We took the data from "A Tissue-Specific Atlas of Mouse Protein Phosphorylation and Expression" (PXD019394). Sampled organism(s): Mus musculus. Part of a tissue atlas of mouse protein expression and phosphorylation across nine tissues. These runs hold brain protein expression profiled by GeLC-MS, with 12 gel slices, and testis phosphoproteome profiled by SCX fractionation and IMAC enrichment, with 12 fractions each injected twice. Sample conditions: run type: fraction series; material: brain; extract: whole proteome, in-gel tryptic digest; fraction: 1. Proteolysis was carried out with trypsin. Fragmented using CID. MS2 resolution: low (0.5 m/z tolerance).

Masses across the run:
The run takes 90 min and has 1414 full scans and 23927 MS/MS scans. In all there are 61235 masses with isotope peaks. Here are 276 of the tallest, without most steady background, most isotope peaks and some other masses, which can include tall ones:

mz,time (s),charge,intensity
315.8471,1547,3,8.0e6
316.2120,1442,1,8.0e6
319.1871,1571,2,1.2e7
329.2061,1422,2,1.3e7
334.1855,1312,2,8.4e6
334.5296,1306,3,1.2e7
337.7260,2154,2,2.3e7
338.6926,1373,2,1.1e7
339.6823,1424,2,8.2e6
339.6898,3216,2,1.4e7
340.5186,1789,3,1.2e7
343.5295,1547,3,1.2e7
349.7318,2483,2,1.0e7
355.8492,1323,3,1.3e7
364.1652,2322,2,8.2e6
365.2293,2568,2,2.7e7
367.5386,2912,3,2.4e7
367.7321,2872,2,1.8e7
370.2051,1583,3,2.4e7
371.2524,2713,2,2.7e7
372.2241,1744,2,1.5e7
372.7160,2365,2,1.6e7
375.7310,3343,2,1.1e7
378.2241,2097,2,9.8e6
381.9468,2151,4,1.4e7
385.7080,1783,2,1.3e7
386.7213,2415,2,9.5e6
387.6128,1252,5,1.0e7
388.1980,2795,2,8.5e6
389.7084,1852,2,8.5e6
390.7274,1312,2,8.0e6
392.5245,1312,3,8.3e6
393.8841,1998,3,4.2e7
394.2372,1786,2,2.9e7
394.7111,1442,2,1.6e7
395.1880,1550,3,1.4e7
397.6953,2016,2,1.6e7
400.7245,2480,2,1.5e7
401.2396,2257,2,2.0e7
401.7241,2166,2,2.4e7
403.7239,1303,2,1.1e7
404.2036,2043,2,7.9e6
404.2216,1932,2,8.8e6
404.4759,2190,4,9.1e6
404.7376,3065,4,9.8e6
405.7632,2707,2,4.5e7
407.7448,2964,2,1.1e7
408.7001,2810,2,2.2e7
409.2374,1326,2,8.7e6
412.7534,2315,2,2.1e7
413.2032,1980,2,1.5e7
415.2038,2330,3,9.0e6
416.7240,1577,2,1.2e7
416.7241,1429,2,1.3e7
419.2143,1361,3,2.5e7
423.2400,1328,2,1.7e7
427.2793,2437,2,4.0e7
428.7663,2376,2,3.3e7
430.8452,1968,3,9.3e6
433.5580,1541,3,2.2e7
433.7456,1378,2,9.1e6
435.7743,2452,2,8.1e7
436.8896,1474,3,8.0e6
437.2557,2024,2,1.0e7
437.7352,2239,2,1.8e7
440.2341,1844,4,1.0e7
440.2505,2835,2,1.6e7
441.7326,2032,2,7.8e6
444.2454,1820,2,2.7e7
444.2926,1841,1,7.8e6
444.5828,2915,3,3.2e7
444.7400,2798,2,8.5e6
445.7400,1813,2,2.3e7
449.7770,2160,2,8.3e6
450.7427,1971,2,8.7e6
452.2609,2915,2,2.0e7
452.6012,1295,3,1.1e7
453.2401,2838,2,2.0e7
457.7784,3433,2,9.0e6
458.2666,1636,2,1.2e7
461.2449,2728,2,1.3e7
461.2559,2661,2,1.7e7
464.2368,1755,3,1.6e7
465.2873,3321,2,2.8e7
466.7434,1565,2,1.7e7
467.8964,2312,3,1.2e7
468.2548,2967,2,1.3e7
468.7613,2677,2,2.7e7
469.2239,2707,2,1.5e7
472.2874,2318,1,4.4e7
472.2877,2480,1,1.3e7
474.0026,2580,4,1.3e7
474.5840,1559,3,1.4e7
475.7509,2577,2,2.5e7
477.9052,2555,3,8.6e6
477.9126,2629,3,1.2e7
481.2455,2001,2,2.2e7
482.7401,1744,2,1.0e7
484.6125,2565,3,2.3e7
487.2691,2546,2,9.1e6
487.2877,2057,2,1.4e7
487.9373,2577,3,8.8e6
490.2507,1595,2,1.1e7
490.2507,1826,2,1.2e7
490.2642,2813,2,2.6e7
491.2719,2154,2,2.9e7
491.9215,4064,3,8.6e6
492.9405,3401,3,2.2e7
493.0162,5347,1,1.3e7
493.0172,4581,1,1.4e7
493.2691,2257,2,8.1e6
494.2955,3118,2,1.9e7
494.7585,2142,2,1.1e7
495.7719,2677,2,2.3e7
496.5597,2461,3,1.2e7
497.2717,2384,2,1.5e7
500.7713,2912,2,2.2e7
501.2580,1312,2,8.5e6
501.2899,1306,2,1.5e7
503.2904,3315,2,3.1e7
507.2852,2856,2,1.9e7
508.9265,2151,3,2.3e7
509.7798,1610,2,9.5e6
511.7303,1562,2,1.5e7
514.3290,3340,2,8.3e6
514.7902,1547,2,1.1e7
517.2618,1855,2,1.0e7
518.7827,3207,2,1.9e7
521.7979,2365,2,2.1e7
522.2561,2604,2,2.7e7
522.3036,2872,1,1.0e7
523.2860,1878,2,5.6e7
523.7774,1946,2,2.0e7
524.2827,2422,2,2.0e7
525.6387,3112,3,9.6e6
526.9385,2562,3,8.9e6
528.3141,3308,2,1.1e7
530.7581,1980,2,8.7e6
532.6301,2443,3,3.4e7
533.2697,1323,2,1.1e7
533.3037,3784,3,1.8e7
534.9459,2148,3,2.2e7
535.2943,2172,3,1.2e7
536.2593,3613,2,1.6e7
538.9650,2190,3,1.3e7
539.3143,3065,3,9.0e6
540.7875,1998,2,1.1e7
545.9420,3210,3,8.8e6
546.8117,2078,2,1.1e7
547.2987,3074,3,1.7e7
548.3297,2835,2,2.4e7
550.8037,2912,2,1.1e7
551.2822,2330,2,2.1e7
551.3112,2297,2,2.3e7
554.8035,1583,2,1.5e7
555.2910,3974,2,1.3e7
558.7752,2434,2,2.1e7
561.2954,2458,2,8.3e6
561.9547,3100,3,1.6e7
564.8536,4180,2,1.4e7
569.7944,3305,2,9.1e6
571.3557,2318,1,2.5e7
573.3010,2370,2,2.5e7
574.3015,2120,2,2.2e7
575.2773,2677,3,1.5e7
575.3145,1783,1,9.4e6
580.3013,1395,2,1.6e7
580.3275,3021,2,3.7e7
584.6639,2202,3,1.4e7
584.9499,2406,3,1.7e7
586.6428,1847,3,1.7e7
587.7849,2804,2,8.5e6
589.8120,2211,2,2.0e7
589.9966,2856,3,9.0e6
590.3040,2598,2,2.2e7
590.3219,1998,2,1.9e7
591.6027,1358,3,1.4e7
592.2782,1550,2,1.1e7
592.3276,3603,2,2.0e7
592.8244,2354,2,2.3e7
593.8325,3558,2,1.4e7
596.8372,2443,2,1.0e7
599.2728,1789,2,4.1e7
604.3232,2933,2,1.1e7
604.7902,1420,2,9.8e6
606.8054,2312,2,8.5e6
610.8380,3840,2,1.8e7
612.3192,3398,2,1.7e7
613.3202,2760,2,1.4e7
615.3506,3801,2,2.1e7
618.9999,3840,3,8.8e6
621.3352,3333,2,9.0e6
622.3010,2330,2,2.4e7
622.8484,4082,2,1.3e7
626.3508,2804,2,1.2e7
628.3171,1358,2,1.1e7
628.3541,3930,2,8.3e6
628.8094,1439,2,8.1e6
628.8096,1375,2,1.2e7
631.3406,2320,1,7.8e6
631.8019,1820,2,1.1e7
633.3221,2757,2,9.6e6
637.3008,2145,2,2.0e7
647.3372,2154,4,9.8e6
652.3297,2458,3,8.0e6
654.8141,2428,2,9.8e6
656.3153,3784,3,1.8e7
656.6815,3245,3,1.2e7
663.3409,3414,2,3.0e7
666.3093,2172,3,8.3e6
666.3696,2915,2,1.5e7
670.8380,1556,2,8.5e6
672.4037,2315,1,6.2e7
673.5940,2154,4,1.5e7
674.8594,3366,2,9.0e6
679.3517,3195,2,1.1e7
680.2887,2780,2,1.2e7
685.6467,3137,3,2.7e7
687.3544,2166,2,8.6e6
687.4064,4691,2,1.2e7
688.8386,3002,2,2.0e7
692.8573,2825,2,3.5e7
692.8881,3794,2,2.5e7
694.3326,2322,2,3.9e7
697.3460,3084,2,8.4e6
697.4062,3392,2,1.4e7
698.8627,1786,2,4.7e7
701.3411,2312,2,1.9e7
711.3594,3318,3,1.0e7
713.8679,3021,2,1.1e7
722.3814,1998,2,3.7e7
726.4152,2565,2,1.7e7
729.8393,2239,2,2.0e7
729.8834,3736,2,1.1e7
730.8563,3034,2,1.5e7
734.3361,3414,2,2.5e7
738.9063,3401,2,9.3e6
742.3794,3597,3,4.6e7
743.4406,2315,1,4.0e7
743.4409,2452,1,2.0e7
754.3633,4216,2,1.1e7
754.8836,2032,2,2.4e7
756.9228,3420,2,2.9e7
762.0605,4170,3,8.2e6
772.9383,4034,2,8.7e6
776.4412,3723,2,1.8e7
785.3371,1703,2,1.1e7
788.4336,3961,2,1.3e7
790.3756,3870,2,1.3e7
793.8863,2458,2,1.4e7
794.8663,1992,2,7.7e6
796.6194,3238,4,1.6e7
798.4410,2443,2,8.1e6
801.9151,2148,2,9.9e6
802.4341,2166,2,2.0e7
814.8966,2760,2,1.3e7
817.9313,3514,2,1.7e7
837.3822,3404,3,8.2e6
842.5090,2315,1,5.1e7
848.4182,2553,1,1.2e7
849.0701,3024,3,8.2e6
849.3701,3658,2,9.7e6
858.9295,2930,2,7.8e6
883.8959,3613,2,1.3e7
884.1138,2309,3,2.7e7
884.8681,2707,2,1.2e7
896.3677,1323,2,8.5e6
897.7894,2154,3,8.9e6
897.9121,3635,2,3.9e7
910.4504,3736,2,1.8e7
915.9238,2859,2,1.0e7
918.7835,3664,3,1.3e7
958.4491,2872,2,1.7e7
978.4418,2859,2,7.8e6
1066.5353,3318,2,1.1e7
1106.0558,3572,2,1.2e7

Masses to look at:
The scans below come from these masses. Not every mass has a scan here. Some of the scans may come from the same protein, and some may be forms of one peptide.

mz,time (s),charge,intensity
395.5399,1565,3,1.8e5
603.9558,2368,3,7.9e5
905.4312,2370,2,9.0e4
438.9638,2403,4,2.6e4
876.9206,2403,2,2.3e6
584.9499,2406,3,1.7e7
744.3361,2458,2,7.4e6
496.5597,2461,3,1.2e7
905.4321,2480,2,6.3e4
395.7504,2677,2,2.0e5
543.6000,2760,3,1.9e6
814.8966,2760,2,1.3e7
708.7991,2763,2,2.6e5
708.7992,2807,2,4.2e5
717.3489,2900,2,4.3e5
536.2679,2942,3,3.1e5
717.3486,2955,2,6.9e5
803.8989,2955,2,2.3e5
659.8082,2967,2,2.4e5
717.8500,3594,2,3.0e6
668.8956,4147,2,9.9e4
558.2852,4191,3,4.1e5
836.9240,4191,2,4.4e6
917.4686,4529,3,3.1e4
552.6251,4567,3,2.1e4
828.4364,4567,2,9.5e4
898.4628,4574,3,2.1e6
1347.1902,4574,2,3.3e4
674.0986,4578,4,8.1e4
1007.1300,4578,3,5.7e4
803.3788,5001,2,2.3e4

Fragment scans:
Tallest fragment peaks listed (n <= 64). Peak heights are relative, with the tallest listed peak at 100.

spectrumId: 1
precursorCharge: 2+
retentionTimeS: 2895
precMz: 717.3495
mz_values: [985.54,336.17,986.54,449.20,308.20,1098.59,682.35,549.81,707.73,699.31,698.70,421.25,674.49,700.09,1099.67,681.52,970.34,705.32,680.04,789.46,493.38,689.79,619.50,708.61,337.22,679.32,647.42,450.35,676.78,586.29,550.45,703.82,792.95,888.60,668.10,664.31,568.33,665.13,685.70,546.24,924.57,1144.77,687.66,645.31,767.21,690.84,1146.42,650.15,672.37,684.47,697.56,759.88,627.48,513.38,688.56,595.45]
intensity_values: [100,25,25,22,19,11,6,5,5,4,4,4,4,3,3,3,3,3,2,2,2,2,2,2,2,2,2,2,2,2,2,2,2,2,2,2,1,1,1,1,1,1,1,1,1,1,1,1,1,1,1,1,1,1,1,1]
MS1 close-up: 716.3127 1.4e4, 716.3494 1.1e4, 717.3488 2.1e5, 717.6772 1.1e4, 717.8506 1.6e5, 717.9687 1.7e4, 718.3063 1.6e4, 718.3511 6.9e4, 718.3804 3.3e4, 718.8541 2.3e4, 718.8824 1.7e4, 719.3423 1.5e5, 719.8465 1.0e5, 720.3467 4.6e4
Annotated peaks: y5 674.49 | y6 +D 789.46 | y8 +PV 985.54 | y8 2+ 493.38 | y9 +I 1098.59 | y9 2+ 549.81 | b2 +[+57.0215]-DY 336.17 | b3 +I 449.20 | a2 308.20 | a3 421.25 | b3 isotope 450.35 | y8 isotope 986.54 | y9 isotope 1099.67
Proposed peptide: [+57.0215]-DYIPVDQEELR
Conf.: tentative
Alternative assignments: D[+57.0215]YIPVDQEELR - doubtful
Same sequence; the site is what is uncertain.
Protein: Cytoplasmic dynein 1 heavy chain 1 (Dync1h1, Q9JHU4), if the peptide is right

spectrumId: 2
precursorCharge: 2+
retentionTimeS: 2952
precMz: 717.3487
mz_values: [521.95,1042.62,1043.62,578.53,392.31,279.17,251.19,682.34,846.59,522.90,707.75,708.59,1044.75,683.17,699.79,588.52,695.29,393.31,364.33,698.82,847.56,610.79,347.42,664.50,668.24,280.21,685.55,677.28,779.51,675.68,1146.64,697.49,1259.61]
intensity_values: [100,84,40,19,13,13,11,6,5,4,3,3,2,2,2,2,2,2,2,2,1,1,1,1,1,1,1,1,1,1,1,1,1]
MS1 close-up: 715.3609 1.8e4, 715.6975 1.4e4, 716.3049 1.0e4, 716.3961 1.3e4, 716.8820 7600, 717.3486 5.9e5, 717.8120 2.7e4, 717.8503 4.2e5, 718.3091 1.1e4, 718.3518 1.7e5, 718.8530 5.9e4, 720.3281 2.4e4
Annotated peaks: y6 846.59 | y8 +PV 1042.62 | y8 2+ 521.95 | y9 2+ +I 578.53 | b2 +DY 279.17 | b3 +I 392.31 | b5 +PV 588.52 | b9 1146.64 | a2 251.19 | a3 364.33 | b3 isotope 393.31 | y6 isotope 847.56 | y8 isotope 1043.62
Proposed peptide: DYIPVDQE[+57.0215]ELR
Conf.: doubtful
Alternative assignments: DYIPVDQEE[+57.0215]LR - doubtful; DYIPVD[+57.0215]QEELR - doubtful
Same sequence; the site is what is uncertain.
Protein: Cytoplasmic dynein 1 heavy chain 1 (Dync1h1, Q9JHU4), if the peptide is right

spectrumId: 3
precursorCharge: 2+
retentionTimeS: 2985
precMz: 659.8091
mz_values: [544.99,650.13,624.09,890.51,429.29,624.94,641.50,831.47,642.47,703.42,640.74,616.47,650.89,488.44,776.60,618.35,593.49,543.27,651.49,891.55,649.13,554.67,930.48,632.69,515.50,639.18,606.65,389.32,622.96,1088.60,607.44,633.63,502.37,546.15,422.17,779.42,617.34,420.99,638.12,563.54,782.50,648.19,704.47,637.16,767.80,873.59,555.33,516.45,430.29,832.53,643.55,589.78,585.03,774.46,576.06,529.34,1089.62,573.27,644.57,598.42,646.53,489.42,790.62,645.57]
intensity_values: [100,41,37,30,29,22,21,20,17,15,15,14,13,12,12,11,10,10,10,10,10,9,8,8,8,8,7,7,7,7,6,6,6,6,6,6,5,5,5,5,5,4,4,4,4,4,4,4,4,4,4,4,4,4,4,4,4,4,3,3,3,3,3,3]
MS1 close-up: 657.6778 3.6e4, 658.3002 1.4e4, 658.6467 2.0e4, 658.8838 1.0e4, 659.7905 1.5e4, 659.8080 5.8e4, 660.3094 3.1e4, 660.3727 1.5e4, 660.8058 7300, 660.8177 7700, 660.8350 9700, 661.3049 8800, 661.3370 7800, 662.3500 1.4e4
Annotated peaks: y4 429.29 | y5 +N 543.27 | y6 +C[+57.0215] 703.42 | y7 +A 774.46 | y8 +G 831.47 | y9 +V 930.48 | b3 +IQF 389.32 | b4 +V 488.44 | b6 +GA 616.47 | b7 +C[+57.0215] 776.60 | b8 +N 890.51 | b6-H2O 598.42 | b8-NH3 873.59 | y4 isotope 430.29 | b4 isotope 489.42 | b6 isotope 617.34 | y6 isotope 704.47 | y8 isotope 832.53 | b8 isotope 891.55
Proposed peptide: IQFVGAC[+57.0215]NPPTD
Conf.: confident
Alternative assignments: none
Protein: Cytoplasmic dynein 1 heavy chain 1 (Dync1h1, Q9JHU4)

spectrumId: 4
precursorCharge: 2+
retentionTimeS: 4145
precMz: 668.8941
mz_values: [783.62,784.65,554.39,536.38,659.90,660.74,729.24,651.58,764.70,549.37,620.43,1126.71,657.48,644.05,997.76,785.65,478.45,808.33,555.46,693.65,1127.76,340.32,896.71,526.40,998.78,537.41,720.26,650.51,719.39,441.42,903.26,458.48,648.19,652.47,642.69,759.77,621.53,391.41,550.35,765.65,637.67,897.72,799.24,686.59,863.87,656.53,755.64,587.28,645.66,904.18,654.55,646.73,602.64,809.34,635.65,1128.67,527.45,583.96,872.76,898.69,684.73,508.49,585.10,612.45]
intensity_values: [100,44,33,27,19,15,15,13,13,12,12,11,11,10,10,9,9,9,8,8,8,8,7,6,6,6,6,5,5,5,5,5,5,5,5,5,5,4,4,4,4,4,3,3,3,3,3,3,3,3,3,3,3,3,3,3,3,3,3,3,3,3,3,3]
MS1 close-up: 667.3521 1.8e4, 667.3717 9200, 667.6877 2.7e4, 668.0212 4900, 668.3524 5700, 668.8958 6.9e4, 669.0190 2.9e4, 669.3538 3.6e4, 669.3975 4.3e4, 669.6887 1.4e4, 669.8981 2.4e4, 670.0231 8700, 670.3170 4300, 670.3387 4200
Annotated peaks: y4 458.48 | y6 +VE 686.59 | y7 +P 783.62 | y8 +L 896.71 | y9 +T 997.76 | y10 +E 1126.71 | y11 2+ +L 620.43 | b3 +PLE 340.32 | b5 +TL 554.39 | b6 +P 651.58 | b5-H2O 536.38 | a5 526.40 | p-H2O 2+ 659.90 | b5-H2O isotope 537.41 | b5 isotope 555.46 | b6 isotope 652.47 | y7 isotope 784.65 | y8 isotope 897.72 | y9 isotope 998.78 | y10 isotope 1127.76
Proposed peptide: PLETLPVEGLIR
Conf.: confident
Alternative assignments: none
Protein: Cytoplasmic dynein 1 heavy chain 1 (Dync1h1, Q9JHU4)

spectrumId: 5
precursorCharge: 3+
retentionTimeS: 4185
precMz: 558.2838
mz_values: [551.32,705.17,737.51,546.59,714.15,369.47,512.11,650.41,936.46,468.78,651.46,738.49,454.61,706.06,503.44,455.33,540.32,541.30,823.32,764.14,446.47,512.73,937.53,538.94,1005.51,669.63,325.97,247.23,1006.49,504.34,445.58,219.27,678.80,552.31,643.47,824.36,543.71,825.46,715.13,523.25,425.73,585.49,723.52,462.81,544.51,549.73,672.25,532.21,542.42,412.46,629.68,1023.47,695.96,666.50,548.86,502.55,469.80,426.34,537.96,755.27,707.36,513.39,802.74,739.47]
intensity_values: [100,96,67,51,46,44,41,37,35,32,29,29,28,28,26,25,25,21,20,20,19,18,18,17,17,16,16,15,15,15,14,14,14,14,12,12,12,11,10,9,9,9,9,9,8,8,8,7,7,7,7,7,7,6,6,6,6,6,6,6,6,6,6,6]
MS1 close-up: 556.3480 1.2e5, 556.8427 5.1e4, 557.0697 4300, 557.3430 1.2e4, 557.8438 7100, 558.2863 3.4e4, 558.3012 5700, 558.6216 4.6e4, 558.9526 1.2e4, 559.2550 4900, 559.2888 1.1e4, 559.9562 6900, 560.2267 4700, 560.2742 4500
Annotated peaks: y4 551.32 | y5 +V 650.41 | y5 2+ 325.97 | y6 +S 737.51 | y6 2+ 369.47 | y7 2+ +L 425.73 | y8 2+ +G 454.61 | y10 2+ +M[+15.9949]N[+0.9840] 585.49 | y11 2+ +W 678.80 | y12 2+ +A 714.15 | b2 +FV 247.23 | b7 823.32 | b7 2+ 412.46 | b8 +L 936.46 | b8 2+ 468.78 | b9 +S 1023.47 | b9 2+ 512.73 | b11 2+ +VY 643.47 | b12 2+ +Q 707.36 | b13 2+ +I 764.14 | b9-H2O or y9-NH3 1005.51 | y4 isotope 552.31 | y6 isotope 738.49 | b7 isotope 824.36 | b8 isotope 937.53
Proposed peptide: FVAWM[+15.9949]N[+0.9840]GLSVYQIK
Conf.: fairly confident
Alternative assignments: none
Protein: Cytoplasmic dynein 1 heavy chain 1 (Dync1h1, Q9JHU4)

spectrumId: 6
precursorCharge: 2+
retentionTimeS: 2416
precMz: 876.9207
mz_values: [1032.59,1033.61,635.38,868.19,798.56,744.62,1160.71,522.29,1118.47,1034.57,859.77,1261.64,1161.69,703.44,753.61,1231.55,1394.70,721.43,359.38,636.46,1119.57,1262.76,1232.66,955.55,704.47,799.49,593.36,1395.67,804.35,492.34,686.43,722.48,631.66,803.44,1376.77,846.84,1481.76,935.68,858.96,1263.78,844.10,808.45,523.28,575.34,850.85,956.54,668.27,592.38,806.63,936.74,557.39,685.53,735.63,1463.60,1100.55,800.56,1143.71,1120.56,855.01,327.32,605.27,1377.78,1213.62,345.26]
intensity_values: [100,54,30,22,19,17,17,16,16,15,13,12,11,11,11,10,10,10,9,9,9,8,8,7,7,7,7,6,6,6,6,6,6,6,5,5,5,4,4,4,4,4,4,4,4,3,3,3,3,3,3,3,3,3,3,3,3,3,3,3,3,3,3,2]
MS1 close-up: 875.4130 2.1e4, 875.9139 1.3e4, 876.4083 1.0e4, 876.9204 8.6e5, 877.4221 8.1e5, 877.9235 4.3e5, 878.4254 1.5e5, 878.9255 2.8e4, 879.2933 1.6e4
Annotated peaks: y3 +SPR 359.38 | y4 +Y 522.29 | y5 +I 635.38 | y6 +Y 798.56 | y7 +H 935.68 | y8 +P 1032.59 | y9 +Q 1160.71 | y10 +T 1261.64 | y13 2+ +TQD 803.44 | b4 492.34 | b5 +T 593.36 | b6 +Q 721.43 | b8 +PH 955.55 | b9 +Y 1118.47 | b10 +I 1231.55 | b11 +Y 1394.70 | b12 +S 1481.76 | y9-NH3 1143.71 | b5-H2O 575.34 | b6-H2O 703.44 | b9-H2O 1100.55 | b10-H2O 1213.62 | b12-H2O 1463.60 | p-H2O 2+ 868.19 | y4 isotope 523.28 | y5 isotope 636.46 | b6 isotope 722.48 | y6 isotope 799.49 | y7 isotope 936.74 | b8 isotope 956.54 | y8 isotope 1033.61 | b9 isotope 1119.57 | y9 isotope 1161.69 | b10 isotope 1232.66 | y10 isotope 1262.76 | b11 isotope 1395.67
Proposed peptide: FTQDTQPHYIYSPR
Conf.: confident
Alternative assignments: none
Protein: Cytoplasmic dynein 1 heavy chain 1 (Dync1h1, Q9JHU4)

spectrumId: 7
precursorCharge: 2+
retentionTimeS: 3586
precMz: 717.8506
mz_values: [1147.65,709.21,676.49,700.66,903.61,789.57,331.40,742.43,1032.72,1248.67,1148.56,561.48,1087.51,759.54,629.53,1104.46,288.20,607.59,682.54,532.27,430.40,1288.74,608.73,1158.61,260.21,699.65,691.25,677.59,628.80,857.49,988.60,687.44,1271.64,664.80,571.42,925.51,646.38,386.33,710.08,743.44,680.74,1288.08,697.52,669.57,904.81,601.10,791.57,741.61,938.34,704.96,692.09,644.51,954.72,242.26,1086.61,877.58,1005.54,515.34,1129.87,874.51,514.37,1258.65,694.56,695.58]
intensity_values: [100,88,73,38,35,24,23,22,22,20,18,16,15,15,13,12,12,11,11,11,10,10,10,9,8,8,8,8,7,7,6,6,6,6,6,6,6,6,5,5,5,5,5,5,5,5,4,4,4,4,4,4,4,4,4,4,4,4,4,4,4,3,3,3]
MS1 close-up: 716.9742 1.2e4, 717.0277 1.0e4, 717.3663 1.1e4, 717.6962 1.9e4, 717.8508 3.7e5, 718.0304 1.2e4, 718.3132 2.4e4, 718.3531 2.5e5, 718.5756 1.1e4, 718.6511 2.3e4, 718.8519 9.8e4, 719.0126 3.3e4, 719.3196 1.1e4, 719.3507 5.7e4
Annotated peaks: y3 +ALK 331.40 | y4 +V 430.40 | y5 +M 561.48 | y6 +D 676.49 | y7 +I 789.57 | y8 +N 903.61 | y9 +E 1032.72 | y10 +D 1147.65 | y11 +T 1248.67 | b2 +WT 288.20 | b4 +DE 532.27 | b5 +N 646.38 | b6 +I 759.54 | b7 +D 874.51 | b8 +M 1005.54 | b9 +V 1104.46 | b11 +AL 1288.74 | y2-H2O 242.26 | b4-H2O 514.37 | b6-NH3 742.43 | b7-NH3 857.49 | b8-NH3 988.60 | b9-H2O 1086.61 | b9-NH3 1087.51 | b10-NH3 1158.61 | b11-NH3 1271.64 | a2 or y2 260.21 | p-H2O 2+ 709.21 | y6 isotope 677.59 | b6-NH3 isotope 743.44 | y8 isotope 904.81 | y10 isotope 1148.56
Proposed peptide: WTDENIDMVALK
Conf.: confident
Alternative assignments: none
Protein: Cytoplasmic dynein 1 heavy chain 1 (Dync1h1, Q9JHU4)

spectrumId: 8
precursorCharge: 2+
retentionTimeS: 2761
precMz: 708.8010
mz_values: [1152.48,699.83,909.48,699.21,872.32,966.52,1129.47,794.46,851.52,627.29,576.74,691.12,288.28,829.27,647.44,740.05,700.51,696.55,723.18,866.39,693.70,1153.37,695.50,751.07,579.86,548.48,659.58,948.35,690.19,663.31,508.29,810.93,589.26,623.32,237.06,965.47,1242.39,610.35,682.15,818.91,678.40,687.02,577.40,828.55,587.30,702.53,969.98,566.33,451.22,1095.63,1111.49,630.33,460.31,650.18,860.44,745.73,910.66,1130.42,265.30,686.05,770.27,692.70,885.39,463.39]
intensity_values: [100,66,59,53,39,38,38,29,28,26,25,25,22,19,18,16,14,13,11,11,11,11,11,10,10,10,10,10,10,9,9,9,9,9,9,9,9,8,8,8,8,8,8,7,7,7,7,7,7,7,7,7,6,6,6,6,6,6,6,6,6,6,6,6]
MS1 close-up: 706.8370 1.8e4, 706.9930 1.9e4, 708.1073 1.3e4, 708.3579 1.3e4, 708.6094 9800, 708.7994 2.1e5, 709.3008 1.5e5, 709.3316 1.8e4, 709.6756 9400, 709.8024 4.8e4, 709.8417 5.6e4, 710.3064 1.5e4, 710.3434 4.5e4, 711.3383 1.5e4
Annotated peaks: y2 +LR 288.28 | y5 +DED 647.44 | y6 +F 794.46 | y7 +D[+57.0215] 966.52 | y8 +E 1095.63 | y8 2+ 548.48 | y9 +G 1152.48 | y9 2+ 576.74 | y10 2+ +T 627.29 | b2 +YT 265.30 | b4 +GE 451.22 | b5 +D[+57.0215] 623.32 | b6 +F 770.27 | b7 +D 885.39 | b9 +ED 1129.47 | y5-NH3 630.33 | b9-H2O 1111.49 | a2 237.06 | p-H2O 2+ 699.83 | b9 isotope 1130.42 | y9 isotope 1153.37
Proposed peptide: YTGED[+57.0215]FDEDLR
Conf.: doubtful
Alternative assignments: YTGEDFDED[+57.0215]LR - doubtful; YTGE[+57.0215]DFDEDLR - doubtful
Same sequence; the site is what is uncertain.
Protein: Cytoplasmic dynein 1 heavy chain 1 (Dync1h1, Q9JHU4), if the peptide is right

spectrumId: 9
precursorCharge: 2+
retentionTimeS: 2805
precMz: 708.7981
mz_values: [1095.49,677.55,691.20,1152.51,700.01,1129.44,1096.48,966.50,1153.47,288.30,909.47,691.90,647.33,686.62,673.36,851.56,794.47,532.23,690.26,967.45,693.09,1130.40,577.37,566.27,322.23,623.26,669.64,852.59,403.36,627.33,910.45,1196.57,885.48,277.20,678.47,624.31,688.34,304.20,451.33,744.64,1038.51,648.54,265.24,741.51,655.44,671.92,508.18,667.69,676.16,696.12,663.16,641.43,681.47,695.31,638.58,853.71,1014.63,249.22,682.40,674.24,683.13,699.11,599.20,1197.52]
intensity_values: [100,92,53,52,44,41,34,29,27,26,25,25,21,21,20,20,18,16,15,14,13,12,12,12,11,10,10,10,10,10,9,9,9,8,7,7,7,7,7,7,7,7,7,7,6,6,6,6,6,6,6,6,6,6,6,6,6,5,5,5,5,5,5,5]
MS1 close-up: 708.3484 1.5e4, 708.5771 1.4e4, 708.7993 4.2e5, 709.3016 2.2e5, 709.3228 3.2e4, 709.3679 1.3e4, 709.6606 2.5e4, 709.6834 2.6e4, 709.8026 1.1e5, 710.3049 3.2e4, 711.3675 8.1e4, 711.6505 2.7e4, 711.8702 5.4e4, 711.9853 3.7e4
Annotated peaks: y2 +LR 288.30 | y3 +D 403.36 | y4 +E 532.23 | y5 +D 647.33 | y6 +F 794.47 | y7 +D 909.47 | y8 +E 1038.51 | y9 +G 1095.49 | y10 +T 1196.57 | b2 +[+57.0215]-YT 322.23 | b4 +GE 508.18 | b5 +D 623.26 | b7 +FD 885.48 | b9 +ED 1129.44 | b2-H2O 304.20 | p-H2O 2+ 700.01 | y7 isotope 910.45 | y9 isotope 1096.48 | b9 isotope 1130.40 | y10 isotope 1197.52
Proposed peptide: [+57.0215]-YTGEDFDEDLR
Conf.: tentative
Alternative assignments: YTGE[+57.0215]DFDEDLR - doubtful; YTGED[+57.0215]FDEDLR - doubtful
Same sequence; the site is what is uncertain.
Protein: Cytoplasmic dynein 1 heavy chain 1 (Dync1h1, Q9JHU4), if the peptide is right

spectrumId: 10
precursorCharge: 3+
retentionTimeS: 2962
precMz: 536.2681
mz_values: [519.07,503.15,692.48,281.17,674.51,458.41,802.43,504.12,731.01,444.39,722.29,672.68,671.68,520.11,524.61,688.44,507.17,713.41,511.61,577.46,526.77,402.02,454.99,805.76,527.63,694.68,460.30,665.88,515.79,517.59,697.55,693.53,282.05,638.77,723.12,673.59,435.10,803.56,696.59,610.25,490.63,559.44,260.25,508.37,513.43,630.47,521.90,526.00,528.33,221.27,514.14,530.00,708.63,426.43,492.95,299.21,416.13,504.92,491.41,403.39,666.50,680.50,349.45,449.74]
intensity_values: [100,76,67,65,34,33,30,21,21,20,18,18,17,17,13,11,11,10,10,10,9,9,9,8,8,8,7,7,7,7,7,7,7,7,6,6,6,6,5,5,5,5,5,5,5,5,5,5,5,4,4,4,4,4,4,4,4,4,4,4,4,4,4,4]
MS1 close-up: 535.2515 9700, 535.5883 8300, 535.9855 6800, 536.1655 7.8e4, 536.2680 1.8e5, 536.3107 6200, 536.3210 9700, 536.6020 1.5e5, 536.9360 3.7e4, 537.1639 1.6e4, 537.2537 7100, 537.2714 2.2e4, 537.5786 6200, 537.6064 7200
Annotated peaks: y2 +LK 260.25 | y5 +M[+15.9949]VA 577.46 | y6 +D 692.48 | y7 2+ +I 403.39 | b3 +RWT 444.39 | b5 +DE 688.44 | b6 +N 802.43 | b6 2+ 402.02 | b7 2+ +I 458.41 | b11 2+ 674.51 | b12 2+ +L 731.01 | y6 isotope 693.53 | b6 isotope 803.56
Proposed peptide: RWTDENIDM[+15.9949]VALK
Conf.: confident
Alternative assignments: none
Protein: Cytoplasmic dynein 1 heavy chain 1 (Dync1h1, Q9JHU4)

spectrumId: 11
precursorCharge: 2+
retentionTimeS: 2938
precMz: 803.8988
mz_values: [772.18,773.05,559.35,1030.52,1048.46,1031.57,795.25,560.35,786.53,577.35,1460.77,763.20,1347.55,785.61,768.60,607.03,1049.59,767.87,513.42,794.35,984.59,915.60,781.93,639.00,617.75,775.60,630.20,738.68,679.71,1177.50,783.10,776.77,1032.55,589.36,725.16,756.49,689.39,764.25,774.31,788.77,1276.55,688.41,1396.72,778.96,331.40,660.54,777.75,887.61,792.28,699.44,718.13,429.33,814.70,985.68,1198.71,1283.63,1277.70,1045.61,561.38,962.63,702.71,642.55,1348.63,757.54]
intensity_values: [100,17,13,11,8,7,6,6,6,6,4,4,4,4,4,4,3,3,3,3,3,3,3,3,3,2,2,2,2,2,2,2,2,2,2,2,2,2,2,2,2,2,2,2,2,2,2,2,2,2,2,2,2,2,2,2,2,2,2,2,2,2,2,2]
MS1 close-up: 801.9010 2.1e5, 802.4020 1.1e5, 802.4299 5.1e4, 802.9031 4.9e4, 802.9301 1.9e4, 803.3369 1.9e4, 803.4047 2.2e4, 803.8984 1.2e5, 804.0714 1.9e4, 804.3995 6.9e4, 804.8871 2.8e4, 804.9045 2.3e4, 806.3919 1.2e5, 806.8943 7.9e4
Annotated peaks: y5 577.35 | y9 1048.46 | b4 559.35 | b7 +ENI 915.60 | b8 +D 1030.52 | b9 +M[+15.9949] 1177.50 | b11 +VA 1347.55 | b12 +L 1460.77 | y9 isotope 1049.59 | b11 isotope 1348.63
Proposed peptide: RWTDENIDM[+15.9949]VALK
Conf.: confident
Alternative assignments: none
Protein: Cytoplasmic dynein 1 heavy chain 1 (Dync1h1, Q9JHU4)

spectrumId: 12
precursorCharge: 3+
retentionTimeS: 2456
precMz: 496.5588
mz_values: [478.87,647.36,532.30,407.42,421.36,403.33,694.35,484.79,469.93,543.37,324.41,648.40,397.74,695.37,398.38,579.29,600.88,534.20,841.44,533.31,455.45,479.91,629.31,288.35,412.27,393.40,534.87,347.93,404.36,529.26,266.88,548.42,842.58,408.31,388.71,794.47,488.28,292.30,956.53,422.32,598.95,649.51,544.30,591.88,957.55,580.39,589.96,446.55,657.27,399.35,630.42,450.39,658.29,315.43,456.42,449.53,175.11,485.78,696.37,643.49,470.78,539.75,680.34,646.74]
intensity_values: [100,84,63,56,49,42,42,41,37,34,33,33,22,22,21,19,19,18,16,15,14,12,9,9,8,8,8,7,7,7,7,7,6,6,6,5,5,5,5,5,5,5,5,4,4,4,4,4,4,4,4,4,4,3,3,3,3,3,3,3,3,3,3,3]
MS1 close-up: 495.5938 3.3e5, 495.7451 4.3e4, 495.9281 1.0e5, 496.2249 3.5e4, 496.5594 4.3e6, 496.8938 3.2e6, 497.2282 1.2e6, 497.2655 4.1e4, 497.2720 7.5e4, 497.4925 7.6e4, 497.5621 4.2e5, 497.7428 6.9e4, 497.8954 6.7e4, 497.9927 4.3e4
Annotated peaks: y1 +R 175.11 | y2 +L 288.35 | y3 +D 403.33 | y4 +E 532.30 | y5 +D 647.36 | y5 2+ 324.41 | y6 +F 794.47 | y6 2+ 397.74 | y7 2+ +D 455.45 | y9 2+ +GE 548.42 | y10 2+ +T 598.95 | y11 2+ +Y 680.34 | b2 +KY 292.30 | b3 +T 393.40 | b4 +G 450.39 | b5 +E 579.29 | b6 +D 694.35 | b7 +F 841.44 | b7 2+ 421.36 | b8 +D 956.53 | b8 2+ 478.87 | b9 2+ +E 543.37 | b10 2+ +D 600.88 | y5-H2O 629.31 | b7-H2O 2+ 412.27 | b8-H2O 2+ 469.93 | b9-H2O 2+ 534.20 | y3 isotope 404.36 | y4 isotope 533.31 | b5 isotope 580.39 | y5 isotope 648.40 | b6 isotope 695.37 | b7 isotope 842.58
Proposed peptide: KYTGEDFDEDLR
Conf.: confident
Alternative assignments: none
Protein: Cytoplasmic dynein 1 heavy chain 1 (Dync1h1, Q9JHU4)

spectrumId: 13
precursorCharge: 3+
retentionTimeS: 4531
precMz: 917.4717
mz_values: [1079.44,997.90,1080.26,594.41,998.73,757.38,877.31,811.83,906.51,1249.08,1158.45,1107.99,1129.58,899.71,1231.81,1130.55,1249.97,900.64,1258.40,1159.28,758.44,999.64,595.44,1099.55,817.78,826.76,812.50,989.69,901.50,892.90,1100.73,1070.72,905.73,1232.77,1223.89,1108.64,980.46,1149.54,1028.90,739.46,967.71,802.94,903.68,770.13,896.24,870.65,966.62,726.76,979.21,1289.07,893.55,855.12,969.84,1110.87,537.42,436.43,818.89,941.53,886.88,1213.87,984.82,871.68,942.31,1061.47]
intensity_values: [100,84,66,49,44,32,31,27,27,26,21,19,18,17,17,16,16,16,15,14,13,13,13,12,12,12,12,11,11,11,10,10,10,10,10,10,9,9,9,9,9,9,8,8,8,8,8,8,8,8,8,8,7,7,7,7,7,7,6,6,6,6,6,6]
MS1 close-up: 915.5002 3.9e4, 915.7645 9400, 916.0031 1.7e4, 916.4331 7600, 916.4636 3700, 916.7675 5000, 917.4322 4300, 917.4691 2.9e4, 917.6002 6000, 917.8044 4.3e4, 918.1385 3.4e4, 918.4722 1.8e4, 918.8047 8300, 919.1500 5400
Annotated peaks: y4 537.42 | y5 +G 594.41 | y6 +Y 757.38 | y9 +TQI 1099.55 | y16 2+ 892.90 | y17 2+ +D[+57.0215] 979.21 | b8 966.62 | b9 +Y 1129.58 | b14 2+ 770.13 | b15 2+ +L 826.76 | b16 2+ +T 877.31 | b18 2+ +QI 997.90 | b19 2+ +Y 1079.44 | b21 2+ +GT 1158.45 | b22 2+ +F 1231.81 | y5 isotope 595.44 | y6 isotope 758.44 | y9 isotope 1100.73
Proposed peptide: HVPVVYVD[+57.0215]YPGPASLTQIYGTFNR
Conf.: tentative
Alternative assignments: H[+57.0215]VPVVYVDYPGPASLTQIYGTFNR - doubtful; [+57.0215]-HVPVVYVDYPGPASLTQIYGTFNR - doubtful
Same sequence; the site is what is uncertain.
Protein: Cytoplasmic dynein 1 heavy chain 1 (Dync1h1, Q9JHU4)

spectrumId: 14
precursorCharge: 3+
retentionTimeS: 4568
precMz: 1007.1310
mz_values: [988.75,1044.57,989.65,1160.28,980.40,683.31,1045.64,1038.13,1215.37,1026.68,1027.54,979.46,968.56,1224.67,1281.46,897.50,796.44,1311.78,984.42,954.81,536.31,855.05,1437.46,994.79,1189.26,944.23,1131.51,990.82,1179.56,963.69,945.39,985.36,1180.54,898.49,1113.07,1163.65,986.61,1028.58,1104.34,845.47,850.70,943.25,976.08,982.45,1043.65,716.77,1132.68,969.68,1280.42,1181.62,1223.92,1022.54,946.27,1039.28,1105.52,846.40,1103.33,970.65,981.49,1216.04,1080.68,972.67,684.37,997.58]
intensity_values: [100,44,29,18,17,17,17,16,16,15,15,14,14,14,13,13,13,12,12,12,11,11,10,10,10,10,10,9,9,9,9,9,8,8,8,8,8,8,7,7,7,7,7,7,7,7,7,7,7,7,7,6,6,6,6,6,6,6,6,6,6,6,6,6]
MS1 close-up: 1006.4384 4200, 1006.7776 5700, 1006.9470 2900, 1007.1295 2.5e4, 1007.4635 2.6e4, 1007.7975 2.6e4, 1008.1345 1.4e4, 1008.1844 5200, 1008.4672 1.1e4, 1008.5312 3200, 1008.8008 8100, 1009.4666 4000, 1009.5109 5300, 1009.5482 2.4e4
Annotated peaks: y4 536.31 | y5 +M[+15.9949] 683.31 | y6 +L 796.44 | y7 +T 897.50 | y8 +A 968.56 | y9 +Y 1131.51 | y14 2+ 855.05 | y17 2+ +PGL 988.75 | y18 2+ +V 1038.13 | b10 1044.57 | b13 +PGL 1311.78 | b19 2+ 1026.68 | b26 2+ 1437.46 | y17-H2O 2+ 979.46 | y21-H2O 2+ 1179.56 | b22-H2O 2+ 1160.28 | y5 isotope 684.37 | y7 isotope 898.49 | y8 isotope 969.68 | b10 isotope 1045.64 | y9 isotope 1132.68
Proposed peptide: MNTLLAN[+0.9840]GEVPGLFEGDEYATLM[+15.9949]TQC[+57.0215]K
Conf.: leaning
Alternative assignments: MN[+0.9840]TLLANGEVPGLFEGDEYATLM[+15.9949]TQC[+57.0215]K - doubtful
Same sequence; the site is what is uncertain.
Protein: Cytoplasmic dynein 1 heavy chain 1 (Dync1h1, Q9JHU4), if the peptide is right

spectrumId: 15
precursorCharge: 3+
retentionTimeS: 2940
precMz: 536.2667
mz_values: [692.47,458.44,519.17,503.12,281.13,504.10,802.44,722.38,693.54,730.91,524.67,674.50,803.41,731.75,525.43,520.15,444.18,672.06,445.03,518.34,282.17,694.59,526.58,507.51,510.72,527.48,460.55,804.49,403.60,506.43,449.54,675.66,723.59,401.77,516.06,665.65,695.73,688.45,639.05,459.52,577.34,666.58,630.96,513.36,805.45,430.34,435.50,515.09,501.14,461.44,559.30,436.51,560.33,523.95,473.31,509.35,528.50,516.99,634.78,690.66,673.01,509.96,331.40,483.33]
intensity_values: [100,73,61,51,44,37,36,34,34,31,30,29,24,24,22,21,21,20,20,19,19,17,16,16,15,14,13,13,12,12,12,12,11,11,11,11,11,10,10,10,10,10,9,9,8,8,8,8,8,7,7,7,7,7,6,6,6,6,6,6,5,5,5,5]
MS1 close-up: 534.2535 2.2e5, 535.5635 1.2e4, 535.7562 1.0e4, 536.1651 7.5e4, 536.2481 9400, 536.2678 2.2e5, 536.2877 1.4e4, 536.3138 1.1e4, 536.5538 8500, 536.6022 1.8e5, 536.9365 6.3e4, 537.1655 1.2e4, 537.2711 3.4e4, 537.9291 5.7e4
The same precursor as scan 10 and at about the same time. Shared peaks include scan 10's b6, b6 2+, b7 2+, b11 2+, b12 2+, y5, y6 and y7 2+.
Annotated peaks: y3 +ALK 331.40 | y4 +V 430.34 | y5 +M[+15.9949] 577.34 | y6 +D 692.47 | y7 2+ +I 403.60 | y8 2+ +N 460.55 | y9 2+ +E 524.67 | b3 +RWT 444.18 | b4 +D 559.30 | b5 +E 688.45 | b6 +N 802.44 | b6 2+ 401.77 | b7 2+ +I 458.44 | b10 2+ +DM[+15.9949]V 639.05 | b11 2+ +A 674.50 | b12 2+ +L 730.91 | b8 2+ or y9-H2O 2+ 516.06 | y6 isotope 693.54
Proposed peptide: RWTDENIDM[+15.9949]VALK
Conf.: confident
Alternative assignments: none
Protein: Cytoplasmic dynein 1 heavy chain 1 (Dync1h1, Q9JHU4)

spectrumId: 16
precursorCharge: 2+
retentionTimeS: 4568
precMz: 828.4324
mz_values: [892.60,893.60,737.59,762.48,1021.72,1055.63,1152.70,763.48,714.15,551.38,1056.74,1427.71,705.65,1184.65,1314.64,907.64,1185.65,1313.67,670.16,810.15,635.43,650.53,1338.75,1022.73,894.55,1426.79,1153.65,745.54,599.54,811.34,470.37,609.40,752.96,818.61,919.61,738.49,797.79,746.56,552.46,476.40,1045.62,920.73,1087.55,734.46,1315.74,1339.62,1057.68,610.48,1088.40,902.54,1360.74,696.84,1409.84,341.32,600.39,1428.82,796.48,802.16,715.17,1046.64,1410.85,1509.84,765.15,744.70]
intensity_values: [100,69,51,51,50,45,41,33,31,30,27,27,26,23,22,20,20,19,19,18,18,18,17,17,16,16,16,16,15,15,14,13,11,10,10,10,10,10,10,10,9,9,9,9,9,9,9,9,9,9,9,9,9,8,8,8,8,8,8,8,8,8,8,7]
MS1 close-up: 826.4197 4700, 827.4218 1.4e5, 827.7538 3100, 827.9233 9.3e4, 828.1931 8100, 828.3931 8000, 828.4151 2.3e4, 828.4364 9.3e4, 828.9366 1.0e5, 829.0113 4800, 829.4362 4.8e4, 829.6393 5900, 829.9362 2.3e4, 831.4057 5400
Against scan 5, this peptide measures about 16.98 Da lighter. Shared peaks include that scan's y4, y5 and y6. Shifted by that mass, divided by the ion's charge: that scan's b8 to 919.61, y11 2+ to 670.16, y12 2+ to 705.65.
Annotated peaks: y4 551.38 | y5 +V 650.53 | y6 +S 737.59 | y8 +GL 907.64 | y9 +N 1021.72 | y10 +M 1152.70 | y11 +W 1338.75 | y11 2+ 670.16 | y12 +A 1409.84 | y12 2+ 705.65 | b5 635.43 | b8 +NGL 919.61 | b13 1509.84 | b8-NH3 902.54 | a4 476.40 | y4 isotope 552.46 | y6 isotope 738.49 | y9 isotope 1022.73 | y10 isotope 1153.65 | y11 isotope 1339.62 | y12 isotope 1410.85
Proposed peptide: FVAWMNGLSVYQIK
Conf.: confident
Alternative assignments: none
Protein: Cytoplasmic dynein 1 heavy chain 1 (Dync1h1, Q9JHU4)

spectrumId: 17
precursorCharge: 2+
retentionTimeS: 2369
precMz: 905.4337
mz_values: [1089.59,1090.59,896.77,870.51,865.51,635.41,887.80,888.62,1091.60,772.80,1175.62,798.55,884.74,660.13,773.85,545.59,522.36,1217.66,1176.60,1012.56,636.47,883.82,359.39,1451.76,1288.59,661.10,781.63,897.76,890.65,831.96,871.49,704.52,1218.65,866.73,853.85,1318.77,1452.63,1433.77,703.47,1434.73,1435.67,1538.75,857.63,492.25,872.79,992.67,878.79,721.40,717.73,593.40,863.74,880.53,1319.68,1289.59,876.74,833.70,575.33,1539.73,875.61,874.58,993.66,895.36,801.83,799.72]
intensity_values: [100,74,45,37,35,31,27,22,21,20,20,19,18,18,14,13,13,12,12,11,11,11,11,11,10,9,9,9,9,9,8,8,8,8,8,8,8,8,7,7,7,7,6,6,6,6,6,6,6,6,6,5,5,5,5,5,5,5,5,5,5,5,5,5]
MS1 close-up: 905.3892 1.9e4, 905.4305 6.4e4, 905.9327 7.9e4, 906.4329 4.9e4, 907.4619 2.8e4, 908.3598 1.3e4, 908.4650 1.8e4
Relative to scan 6, this peptide measures about 57.03 Da heavier. The peaks in common include scan 6's b4, b5, b6, y4, y5 and y6. Shifted by that mass: that scan's b8 to 1012.56, b9 to 1175.62, b10 to 1288.59, b11 to 1451.76, b12 to 1538.75.
Annotated peaks: y4 522.36 | y5 +I 635.41 | y6 +Y 798.55 | y7 +H[+57.0215] 992.67 | y8 +P 1089.59 | y8 2+ 545.59 | y9 +Q 1217.66 | y10 +T 1318.77 | y10 2+ 660.13 | y12 2+ +QD 781.63 | y13 2+ +T 831.96 | b4 492.25 | b5 +T 593.40 | b6 +Q 721.40 | b8 +PH[+57.0215] 1012.56 | b9 +Y 1175.62 | b10 +I 1288.59 | b11 +Y 1451.76 | b12 +S 1538.75 | b5-H2O 575.33 | b6-H2O 703.47 | b6-NH3 704.52 | y3 or b3-H2O 359.39 | p-H2O 2+ 896.77 | y5 isotope 636.47 | y6 isotope 799.72 | y7 isotope 993.66 | y8 isotope 1090.59 | b9 isotope 1176.60 | y9 isotope 1218.65 | b10 isotope 1289.59 | y10 isotope 1319.68 | b11 isotope 1452.63 | b12 isotope 1539.73
Proposed peptide: FTQDTQPH[+57.0215]YIYSPR
Conf.: leaning
Alternative assignments: none
Protein: Cytoplasmic dynein 1 heavy chain 1 (Dync1h1, Q9JHU4), if the peptide is right

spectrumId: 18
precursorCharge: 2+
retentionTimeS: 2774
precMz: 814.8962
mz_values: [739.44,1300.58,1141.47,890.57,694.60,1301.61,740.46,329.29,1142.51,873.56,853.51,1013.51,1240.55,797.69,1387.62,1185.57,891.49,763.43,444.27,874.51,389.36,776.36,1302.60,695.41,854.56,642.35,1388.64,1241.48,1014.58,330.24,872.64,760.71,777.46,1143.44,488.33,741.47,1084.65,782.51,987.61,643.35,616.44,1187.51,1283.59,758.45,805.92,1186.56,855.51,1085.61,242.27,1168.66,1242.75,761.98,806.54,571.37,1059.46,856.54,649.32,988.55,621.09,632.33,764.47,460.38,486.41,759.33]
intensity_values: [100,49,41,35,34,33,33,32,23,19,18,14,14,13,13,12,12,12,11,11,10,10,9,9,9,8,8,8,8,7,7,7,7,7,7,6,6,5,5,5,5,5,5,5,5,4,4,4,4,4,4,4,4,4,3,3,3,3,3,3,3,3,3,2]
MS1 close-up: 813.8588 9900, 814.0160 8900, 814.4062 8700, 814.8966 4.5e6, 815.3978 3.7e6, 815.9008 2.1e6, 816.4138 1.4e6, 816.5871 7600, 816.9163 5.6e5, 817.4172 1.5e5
Relative to scan 3, this peptide measures about 310.17 Da heavier. Recurring here: scan 3's b3, b4, b6, b7 and b8. Moved by the same mass: scan 3's y4 to 739.44 (y7 here), y5 to 853.51 (y8 here), y6 to 1013.51 (y9 here), y8 to 1141.47 (y11 here), y9 to 1240.55 (y12 here).
Annotated peaks: y3 +PGR 329.29 | y4 +D 444.27 | y6 +PT 642.35 | y7 +P 739.44 | y8 +N 853.51 | y9 +C[+57.0215] 1013.51 | y11 +GA 1141.47 | y11 2+ 571.37 | y12 +V 1240.55 | y12 2+ 621.09 | y13 +F 1387.62 | y13 2+ 694.60 | b2 +IQ 242.27 | b3 +F 389.36 | b4 +V 488.33 | b6 +GA 616.44 | b7 +C[+57.0215] 776.36 | b8 +N 890.57 | b9 +P 987.61 | b11 +PT 1185.57 | b12 +D 1300.58 | b8-H2O 872.64 | b8-NH3 873.56 | b11-NH3 1168.66 | b12-NH3 1283.59 | a4 460.38 | p-H2O 2+ 805.92 | y7 isotope 740.46 | y8 isotope 854.56 | b8-NH3 isotope 874.51 | b8 isotope 891.49 | b9 isotope 988.55 | y9 isotope 1014.58 | y11 isotope 1142.51 | b11 isotope 1186.56 | y12 isotope 1241.48 | b12 isotope 1301.61 | y13 isotope 1388.64
Proposed peptide: IQFVGAC[+57.0215]NPPTDPGR
Conf.: confident
Alternative assignments: none
Protein: Cytoplasmic dynein 1 heavy chain 1 (Dync1h1, Q9JHU4)

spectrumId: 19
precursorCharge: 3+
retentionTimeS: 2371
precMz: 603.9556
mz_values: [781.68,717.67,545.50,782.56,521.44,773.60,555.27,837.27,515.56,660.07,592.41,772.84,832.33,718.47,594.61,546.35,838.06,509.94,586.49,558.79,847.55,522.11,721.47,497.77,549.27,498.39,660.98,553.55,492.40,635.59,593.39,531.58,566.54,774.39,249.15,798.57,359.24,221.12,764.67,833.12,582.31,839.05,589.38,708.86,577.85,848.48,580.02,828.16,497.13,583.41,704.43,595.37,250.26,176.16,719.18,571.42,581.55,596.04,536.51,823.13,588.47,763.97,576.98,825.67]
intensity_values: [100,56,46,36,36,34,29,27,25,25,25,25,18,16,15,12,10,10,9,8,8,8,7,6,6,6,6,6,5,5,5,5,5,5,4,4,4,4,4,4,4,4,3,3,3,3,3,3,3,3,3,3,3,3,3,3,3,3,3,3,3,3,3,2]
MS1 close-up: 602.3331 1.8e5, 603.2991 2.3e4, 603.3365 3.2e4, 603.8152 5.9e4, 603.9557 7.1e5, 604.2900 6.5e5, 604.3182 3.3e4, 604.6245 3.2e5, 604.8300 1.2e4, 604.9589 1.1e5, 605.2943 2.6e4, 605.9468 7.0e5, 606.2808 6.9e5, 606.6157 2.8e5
Annotated peaks: y4 522.11 | y8 2+ 545.50 | y10 2+ +TQ 660.07 | y11 2+ +D 717.67 | y12 2+ +Q 781.68 | y12 3+ 521.44 | y13 2+ +T 832.33 | y13 3+ 555.27 | b2 +FT 249.15 | a2 221.12 | y12-NH3 2+ or y12-H2O 2+ 772.84
Proposed peptide: FTQDTQPH[+57.0215]YIYSPR
Conf.: fairly confident
Alternative assignments: none
Protein: Cytoplasmic dynein 1 heavy chain 1 (Dync1h1, Q9JHU4)

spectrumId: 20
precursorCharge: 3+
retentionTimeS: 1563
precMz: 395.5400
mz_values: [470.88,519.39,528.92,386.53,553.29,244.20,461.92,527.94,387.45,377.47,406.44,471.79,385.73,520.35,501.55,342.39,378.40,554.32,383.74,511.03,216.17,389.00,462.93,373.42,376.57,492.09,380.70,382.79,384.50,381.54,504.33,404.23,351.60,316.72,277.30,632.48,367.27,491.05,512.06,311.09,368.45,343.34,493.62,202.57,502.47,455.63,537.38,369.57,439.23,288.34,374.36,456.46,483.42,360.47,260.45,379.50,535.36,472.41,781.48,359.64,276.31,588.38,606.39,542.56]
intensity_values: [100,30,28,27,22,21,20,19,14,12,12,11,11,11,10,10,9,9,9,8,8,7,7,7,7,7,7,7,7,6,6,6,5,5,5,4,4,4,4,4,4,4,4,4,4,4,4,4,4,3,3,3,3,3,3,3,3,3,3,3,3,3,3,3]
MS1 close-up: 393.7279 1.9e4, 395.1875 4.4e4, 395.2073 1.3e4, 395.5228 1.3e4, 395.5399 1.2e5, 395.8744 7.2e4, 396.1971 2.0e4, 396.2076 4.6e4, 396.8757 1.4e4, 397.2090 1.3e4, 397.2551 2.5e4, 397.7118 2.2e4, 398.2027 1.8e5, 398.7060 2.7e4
Annotated peaks: y2 +EK 276.31 | y4 +DK 519.39 | y5 +I 632.48 | b2 +[+57.0215]-HF 342.39 | b3 +P 439.23 | b4 +N 553.29 | b6 +ID 781.48 | b8-H2O 2+ 511.03 | y4 isotope 520.35 | b4 isotope 554.32
Proposed peptide: [+57.0215]-HFPNIDKEK
Conf.: tentative
Alternative assignments: H[+57.0215]FPNIDKEK - doubtful
Same sequence; the site is what is uncertain.
Protein: Cytoplasmic dynein 1 heavy chain 1 (Dync1h1, Q9JHU4), if the peptide is right

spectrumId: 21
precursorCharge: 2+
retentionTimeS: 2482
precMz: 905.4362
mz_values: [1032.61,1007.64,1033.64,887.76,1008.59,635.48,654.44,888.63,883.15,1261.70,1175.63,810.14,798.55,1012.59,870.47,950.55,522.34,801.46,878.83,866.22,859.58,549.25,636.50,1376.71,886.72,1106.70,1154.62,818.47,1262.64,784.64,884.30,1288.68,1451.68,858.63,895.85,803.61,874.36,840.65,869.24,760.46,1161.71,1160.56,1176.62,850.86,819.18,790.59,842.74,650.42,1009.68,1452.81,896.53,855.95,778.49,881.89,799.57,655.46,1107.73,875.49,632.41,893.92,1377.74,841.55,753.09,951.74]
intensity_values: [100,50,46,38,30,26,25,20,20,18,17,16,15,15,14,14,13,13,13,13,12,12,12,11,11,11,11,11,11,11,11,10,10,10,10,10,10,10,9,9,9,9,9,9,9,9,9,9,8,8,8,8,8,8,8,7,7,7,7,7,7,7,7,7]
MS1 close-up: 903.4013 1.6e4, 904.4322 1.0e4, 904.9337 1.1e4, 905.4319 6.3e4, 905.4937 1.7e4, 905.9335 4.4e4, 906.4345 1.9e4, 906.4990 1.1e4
Compared with scan 6, this peptide measures about 57.03 Da heavier. Shared peaks include that scan's y4, y5, y6, y8, y9, y10 and y13 2+. Shifted by that mass: that scan's b4 to 549.25, b5 to 650.42, b6 to 778.49, b8 to 1012.59, b9 to 1175.63.
Annotated peaks: y4 522.34 | y5 +I 635.48 | y6 +Y 798.55 | y8 +PH 1032.61 | y9 +Q 1160.56 | y10 +T 1261.70 | y11 +D 1376.71 | y12 2+ +Q 753.09 | y13 2+ +T 803.61 | b4 549.25 | b5 +T 650.42 | b6 +Q 778.49 | b7 +P 875.49 | b8 +H 1012.59 | b9 +Y 1175.63 | b10 +I 1288.68 | b11 +Y 1451.68 | b5-H2O 632.41 | b6-H2O 760.46 | p-H2O 2+ 896.53 | y5 isotope 636.50 | y6 isotope 799.57 | y8 isotope 1033.64 | b9 isotope 1176.62 | y10 isotope 1262.64 | y11 isotope 1377.74 | b11 isotope 1452.81
Proposed peptide: [+57.0215]-FTQDTQPHYIYSPR
Conf.: fairly confident
Alternative assignments: none
Protein: Cytoplasmic dynein 1 heavy chain 1 (Dync1h1, Q9JHU4)

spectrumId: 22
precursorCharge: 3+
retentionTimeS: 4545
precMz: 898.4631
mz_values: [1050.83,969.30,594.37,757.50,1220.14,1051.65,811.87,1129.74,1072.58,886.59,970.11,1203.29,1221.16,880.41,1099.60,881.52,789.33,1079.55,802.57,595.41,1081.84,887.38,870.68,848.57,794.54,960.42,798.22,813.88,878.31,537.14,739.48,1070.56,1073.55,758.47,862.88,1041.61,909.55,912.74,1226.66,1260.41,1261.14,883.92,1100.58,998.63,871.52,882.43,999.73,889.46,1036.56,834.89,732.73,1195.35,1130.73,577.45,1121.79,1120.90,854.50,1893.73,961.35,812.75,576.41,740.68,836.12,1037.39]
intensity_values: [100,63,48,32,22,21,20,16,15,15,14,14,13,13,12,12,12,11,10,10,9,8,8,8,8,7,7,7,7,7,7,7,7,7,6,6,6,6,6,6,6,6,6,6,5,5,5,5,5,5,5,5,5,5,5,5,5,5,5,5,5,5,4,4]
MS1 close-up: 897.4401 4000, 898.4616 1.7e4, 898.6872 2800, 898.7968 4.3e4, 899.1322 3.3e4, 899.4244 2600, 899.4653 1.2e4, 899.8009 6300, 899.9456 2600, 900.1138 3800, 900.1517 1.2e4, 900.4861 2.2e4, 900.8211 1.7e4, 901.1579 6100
Annotated peaks: y5 594.37 | y6 +Y 757.50 | y7 +I 870.68 | y8 +Q 998.63 | y9 +T 1099.60 | y15 2+ 811.87 | y19 2+ 1081.84 | b7 794.54 | b8 +D 909.55 | b9 +Y 1072.58 | b11 +PG 1226.66 | b15 2+ 798.22 | b16 2+ +T 848.57 | b17 2+ +Q 912.74 | b18 2+ +I 969.30 | b19 2+ +Y 1050.83 | b20 2+ +G 1079.55 | b21 2+ +T 1129.74 | b22 2+ +F 1203.29 | b23 2+ +N 1260.41 | y6-H2O 739.48 | y15-H2O 2+ 802.57 | y22-H2O 2+ 1220.14 | b19-H2O 2+ 1041.61 | y5 isotope 595.41 | y6 isotope 758.47 | y7 isotope 871.52 | b9 isotope 1073.55 | y9 isotope 1100.58
Proposed peptide: HVPVVYVDYPGPASLTQIYGTFNR
Conf.: confident
Alternative assignments: none
Protein: Cytoplasmic dynein 1 heavy chain 1 (Dync1h1, Q9JHU4)

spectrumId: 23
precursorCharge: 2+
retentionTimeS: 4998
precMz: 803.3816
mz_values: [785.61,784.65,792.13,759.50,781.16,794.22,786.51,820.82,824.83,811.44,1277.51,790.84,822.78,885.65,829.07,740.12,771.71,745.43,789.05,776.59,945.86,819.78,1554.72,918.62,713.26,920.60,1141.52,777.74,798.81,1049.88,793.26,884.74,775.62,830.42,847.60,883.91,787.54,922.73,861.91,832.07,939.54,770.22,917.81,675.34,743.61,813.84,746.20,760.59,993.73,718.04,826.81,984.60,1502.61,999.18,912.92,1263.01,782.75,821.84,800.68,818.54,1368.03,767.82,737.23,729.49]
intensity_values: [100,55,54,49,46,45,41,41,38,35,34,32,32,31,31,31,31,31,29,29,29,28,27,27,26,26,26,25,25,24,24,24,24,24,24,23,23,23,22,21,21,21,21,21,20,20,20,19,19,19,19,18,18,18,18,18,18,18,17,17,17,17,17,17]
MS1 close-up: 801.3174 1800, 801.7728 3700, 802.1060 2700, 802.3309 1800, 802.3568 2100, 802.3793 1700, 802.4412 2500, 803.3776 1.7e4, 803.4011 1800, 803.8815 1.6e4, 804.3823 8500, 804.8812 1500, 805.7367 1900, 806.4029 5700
Annotated peaks: y6 759.50 | y7 +A 830.42 | y10 +PLT 1141.52 | b6 675.34 | b7 +T 776.59 | b8 +A 847.60 | b9 +A 918.62 | b12 +MVE 1277.51 | p-H2O 2+ 794.22 | y6 isotope 760.59
Proposed peptide: TYAEPLTAAMVEFY
Conf.: tentative
Alternative assignments: none
Protein: Cytoplasmic dynein 1 heavy chain 1 (Dync1h1, Q9JHU4), if the peptide is right

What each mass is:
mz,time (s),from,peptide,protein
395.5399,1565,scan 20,[+57.0215]-HFPNIDKEK (only a guess),"Dync1h1, if the peptide is right"
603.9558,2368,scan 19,FTQDTQPH[+57.0215]YIYSPR,Dync1h1
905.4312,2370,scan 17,FTQDTQPH[+57.0215]YIYSPR (uncertain),"Dync1h1, if the peptide is right"
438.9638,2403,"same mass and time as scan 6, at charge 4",FTQDTQPHYIYSPR,Dync1h1
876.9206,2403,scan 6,FTQDTQPHYIYSPR,Dync1h1
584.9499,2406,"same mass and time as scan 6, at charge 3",FTQDTQPHYIYSPR,Dync1h1
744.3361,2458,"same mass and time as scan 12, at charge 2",KYTGEDFDEDLR,Dync1h1
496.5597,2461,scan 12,KYTGEDFDEDLR,Dync1h1
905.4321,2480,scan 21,[+57.0215]-FTQDTQPHYIYSPR,Dync1h1
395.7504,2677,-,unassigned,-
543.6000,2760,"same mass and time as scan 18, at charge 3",IQFVGAC[+57.0215]NPPTDPGR,Dync1h1
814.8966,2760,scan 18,IQFVGAC[+57.0215]NPPTDPGR,Dync1h1
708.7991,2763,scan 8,YTGED[+57.0215]FDEDLR (only a guess),"Dync1h1, if the peptide is right"
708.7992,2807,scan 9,[+57.0215]-YTGEDFDEDLR (only a guess),"Dync1h1, if the peptide is right"
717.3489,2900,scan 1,[+57.0215]-DYIPVDQEELR (only a guess),"Dync1h1, if the peptide is right"
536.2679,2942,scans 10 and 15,RWTDENIDM[+15.9949]VALK,Dync1h1
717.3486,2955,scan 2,DYIPVDQE[+57.0215]ELR (only a guess),"Dync1h1, if the peptide is right"
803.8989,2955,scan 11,RWTDENIDM[+15.9949]VALK,Dync1h1
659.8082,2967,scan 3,IQFVGAC[+57.0215]NPPTD,Dync1h1
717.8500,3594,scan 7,WTDENIDMVALK,Dync1h1
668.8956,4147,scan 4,PLETLPVEGLIR,Dync1h1
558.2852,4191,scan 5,FVAWM[+15.9949]N[+0.9840]GLSVYQIK,Dync1h1
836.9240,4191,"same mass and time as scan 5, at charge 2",FVAWM[+15.9949]N[+0.9840]GLSVYQIK,Dync1h1
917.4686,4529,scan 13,HVPVVYVD[+57.0215]YPGPASLTQIYGTFNR (site uncertain),Dync1h1
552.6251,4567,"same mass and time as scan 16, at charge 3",FVAWMNGLSVYQIK,Dync1h1
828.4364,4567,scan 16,FVAWMNGLSVYQIK,Dync1h1
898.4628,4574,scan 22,HVPVVYVDYPGPASLTQIYGTFNR,Dync1h1
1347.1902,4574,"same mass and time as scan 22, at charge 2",HVPVVYVDYPGPASLTQIYGTFNR,Dync1h1
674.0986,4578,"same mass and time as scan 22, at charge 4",HVPVVYVDYPGPASLTQIYGTFNR,Dync1h1
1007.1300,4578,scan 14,MNTLLAN[+0.9840]GEVPGLFEGDEYATLM[+15.9949]TQC[+57.0215]K (uncertain),"Dync1h1, if the peptide is right"
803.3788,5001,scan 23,TYAEPLTAAMVEFY (only a guess),"Dync1h1, if the peptide is right"

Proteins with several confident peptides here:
- Scans 3, 4, 5, 6, 7, 10, 11, 12, 13, 15, 16, 18, 19, 21 and 22: 9 peptides of Cytoplasmic dynein 1 heavy chain 1 (Dync1h1, Q9JHU4). These scans cover residues 2704-2718, 2728-2751, 2782-2795, 2810-2821, 2842-2854, 2947-2960 and 2964-2975 of its 4644 residues. Scans 1, 2, 8, 9, 14, 17, 20 and 23 may belong here too.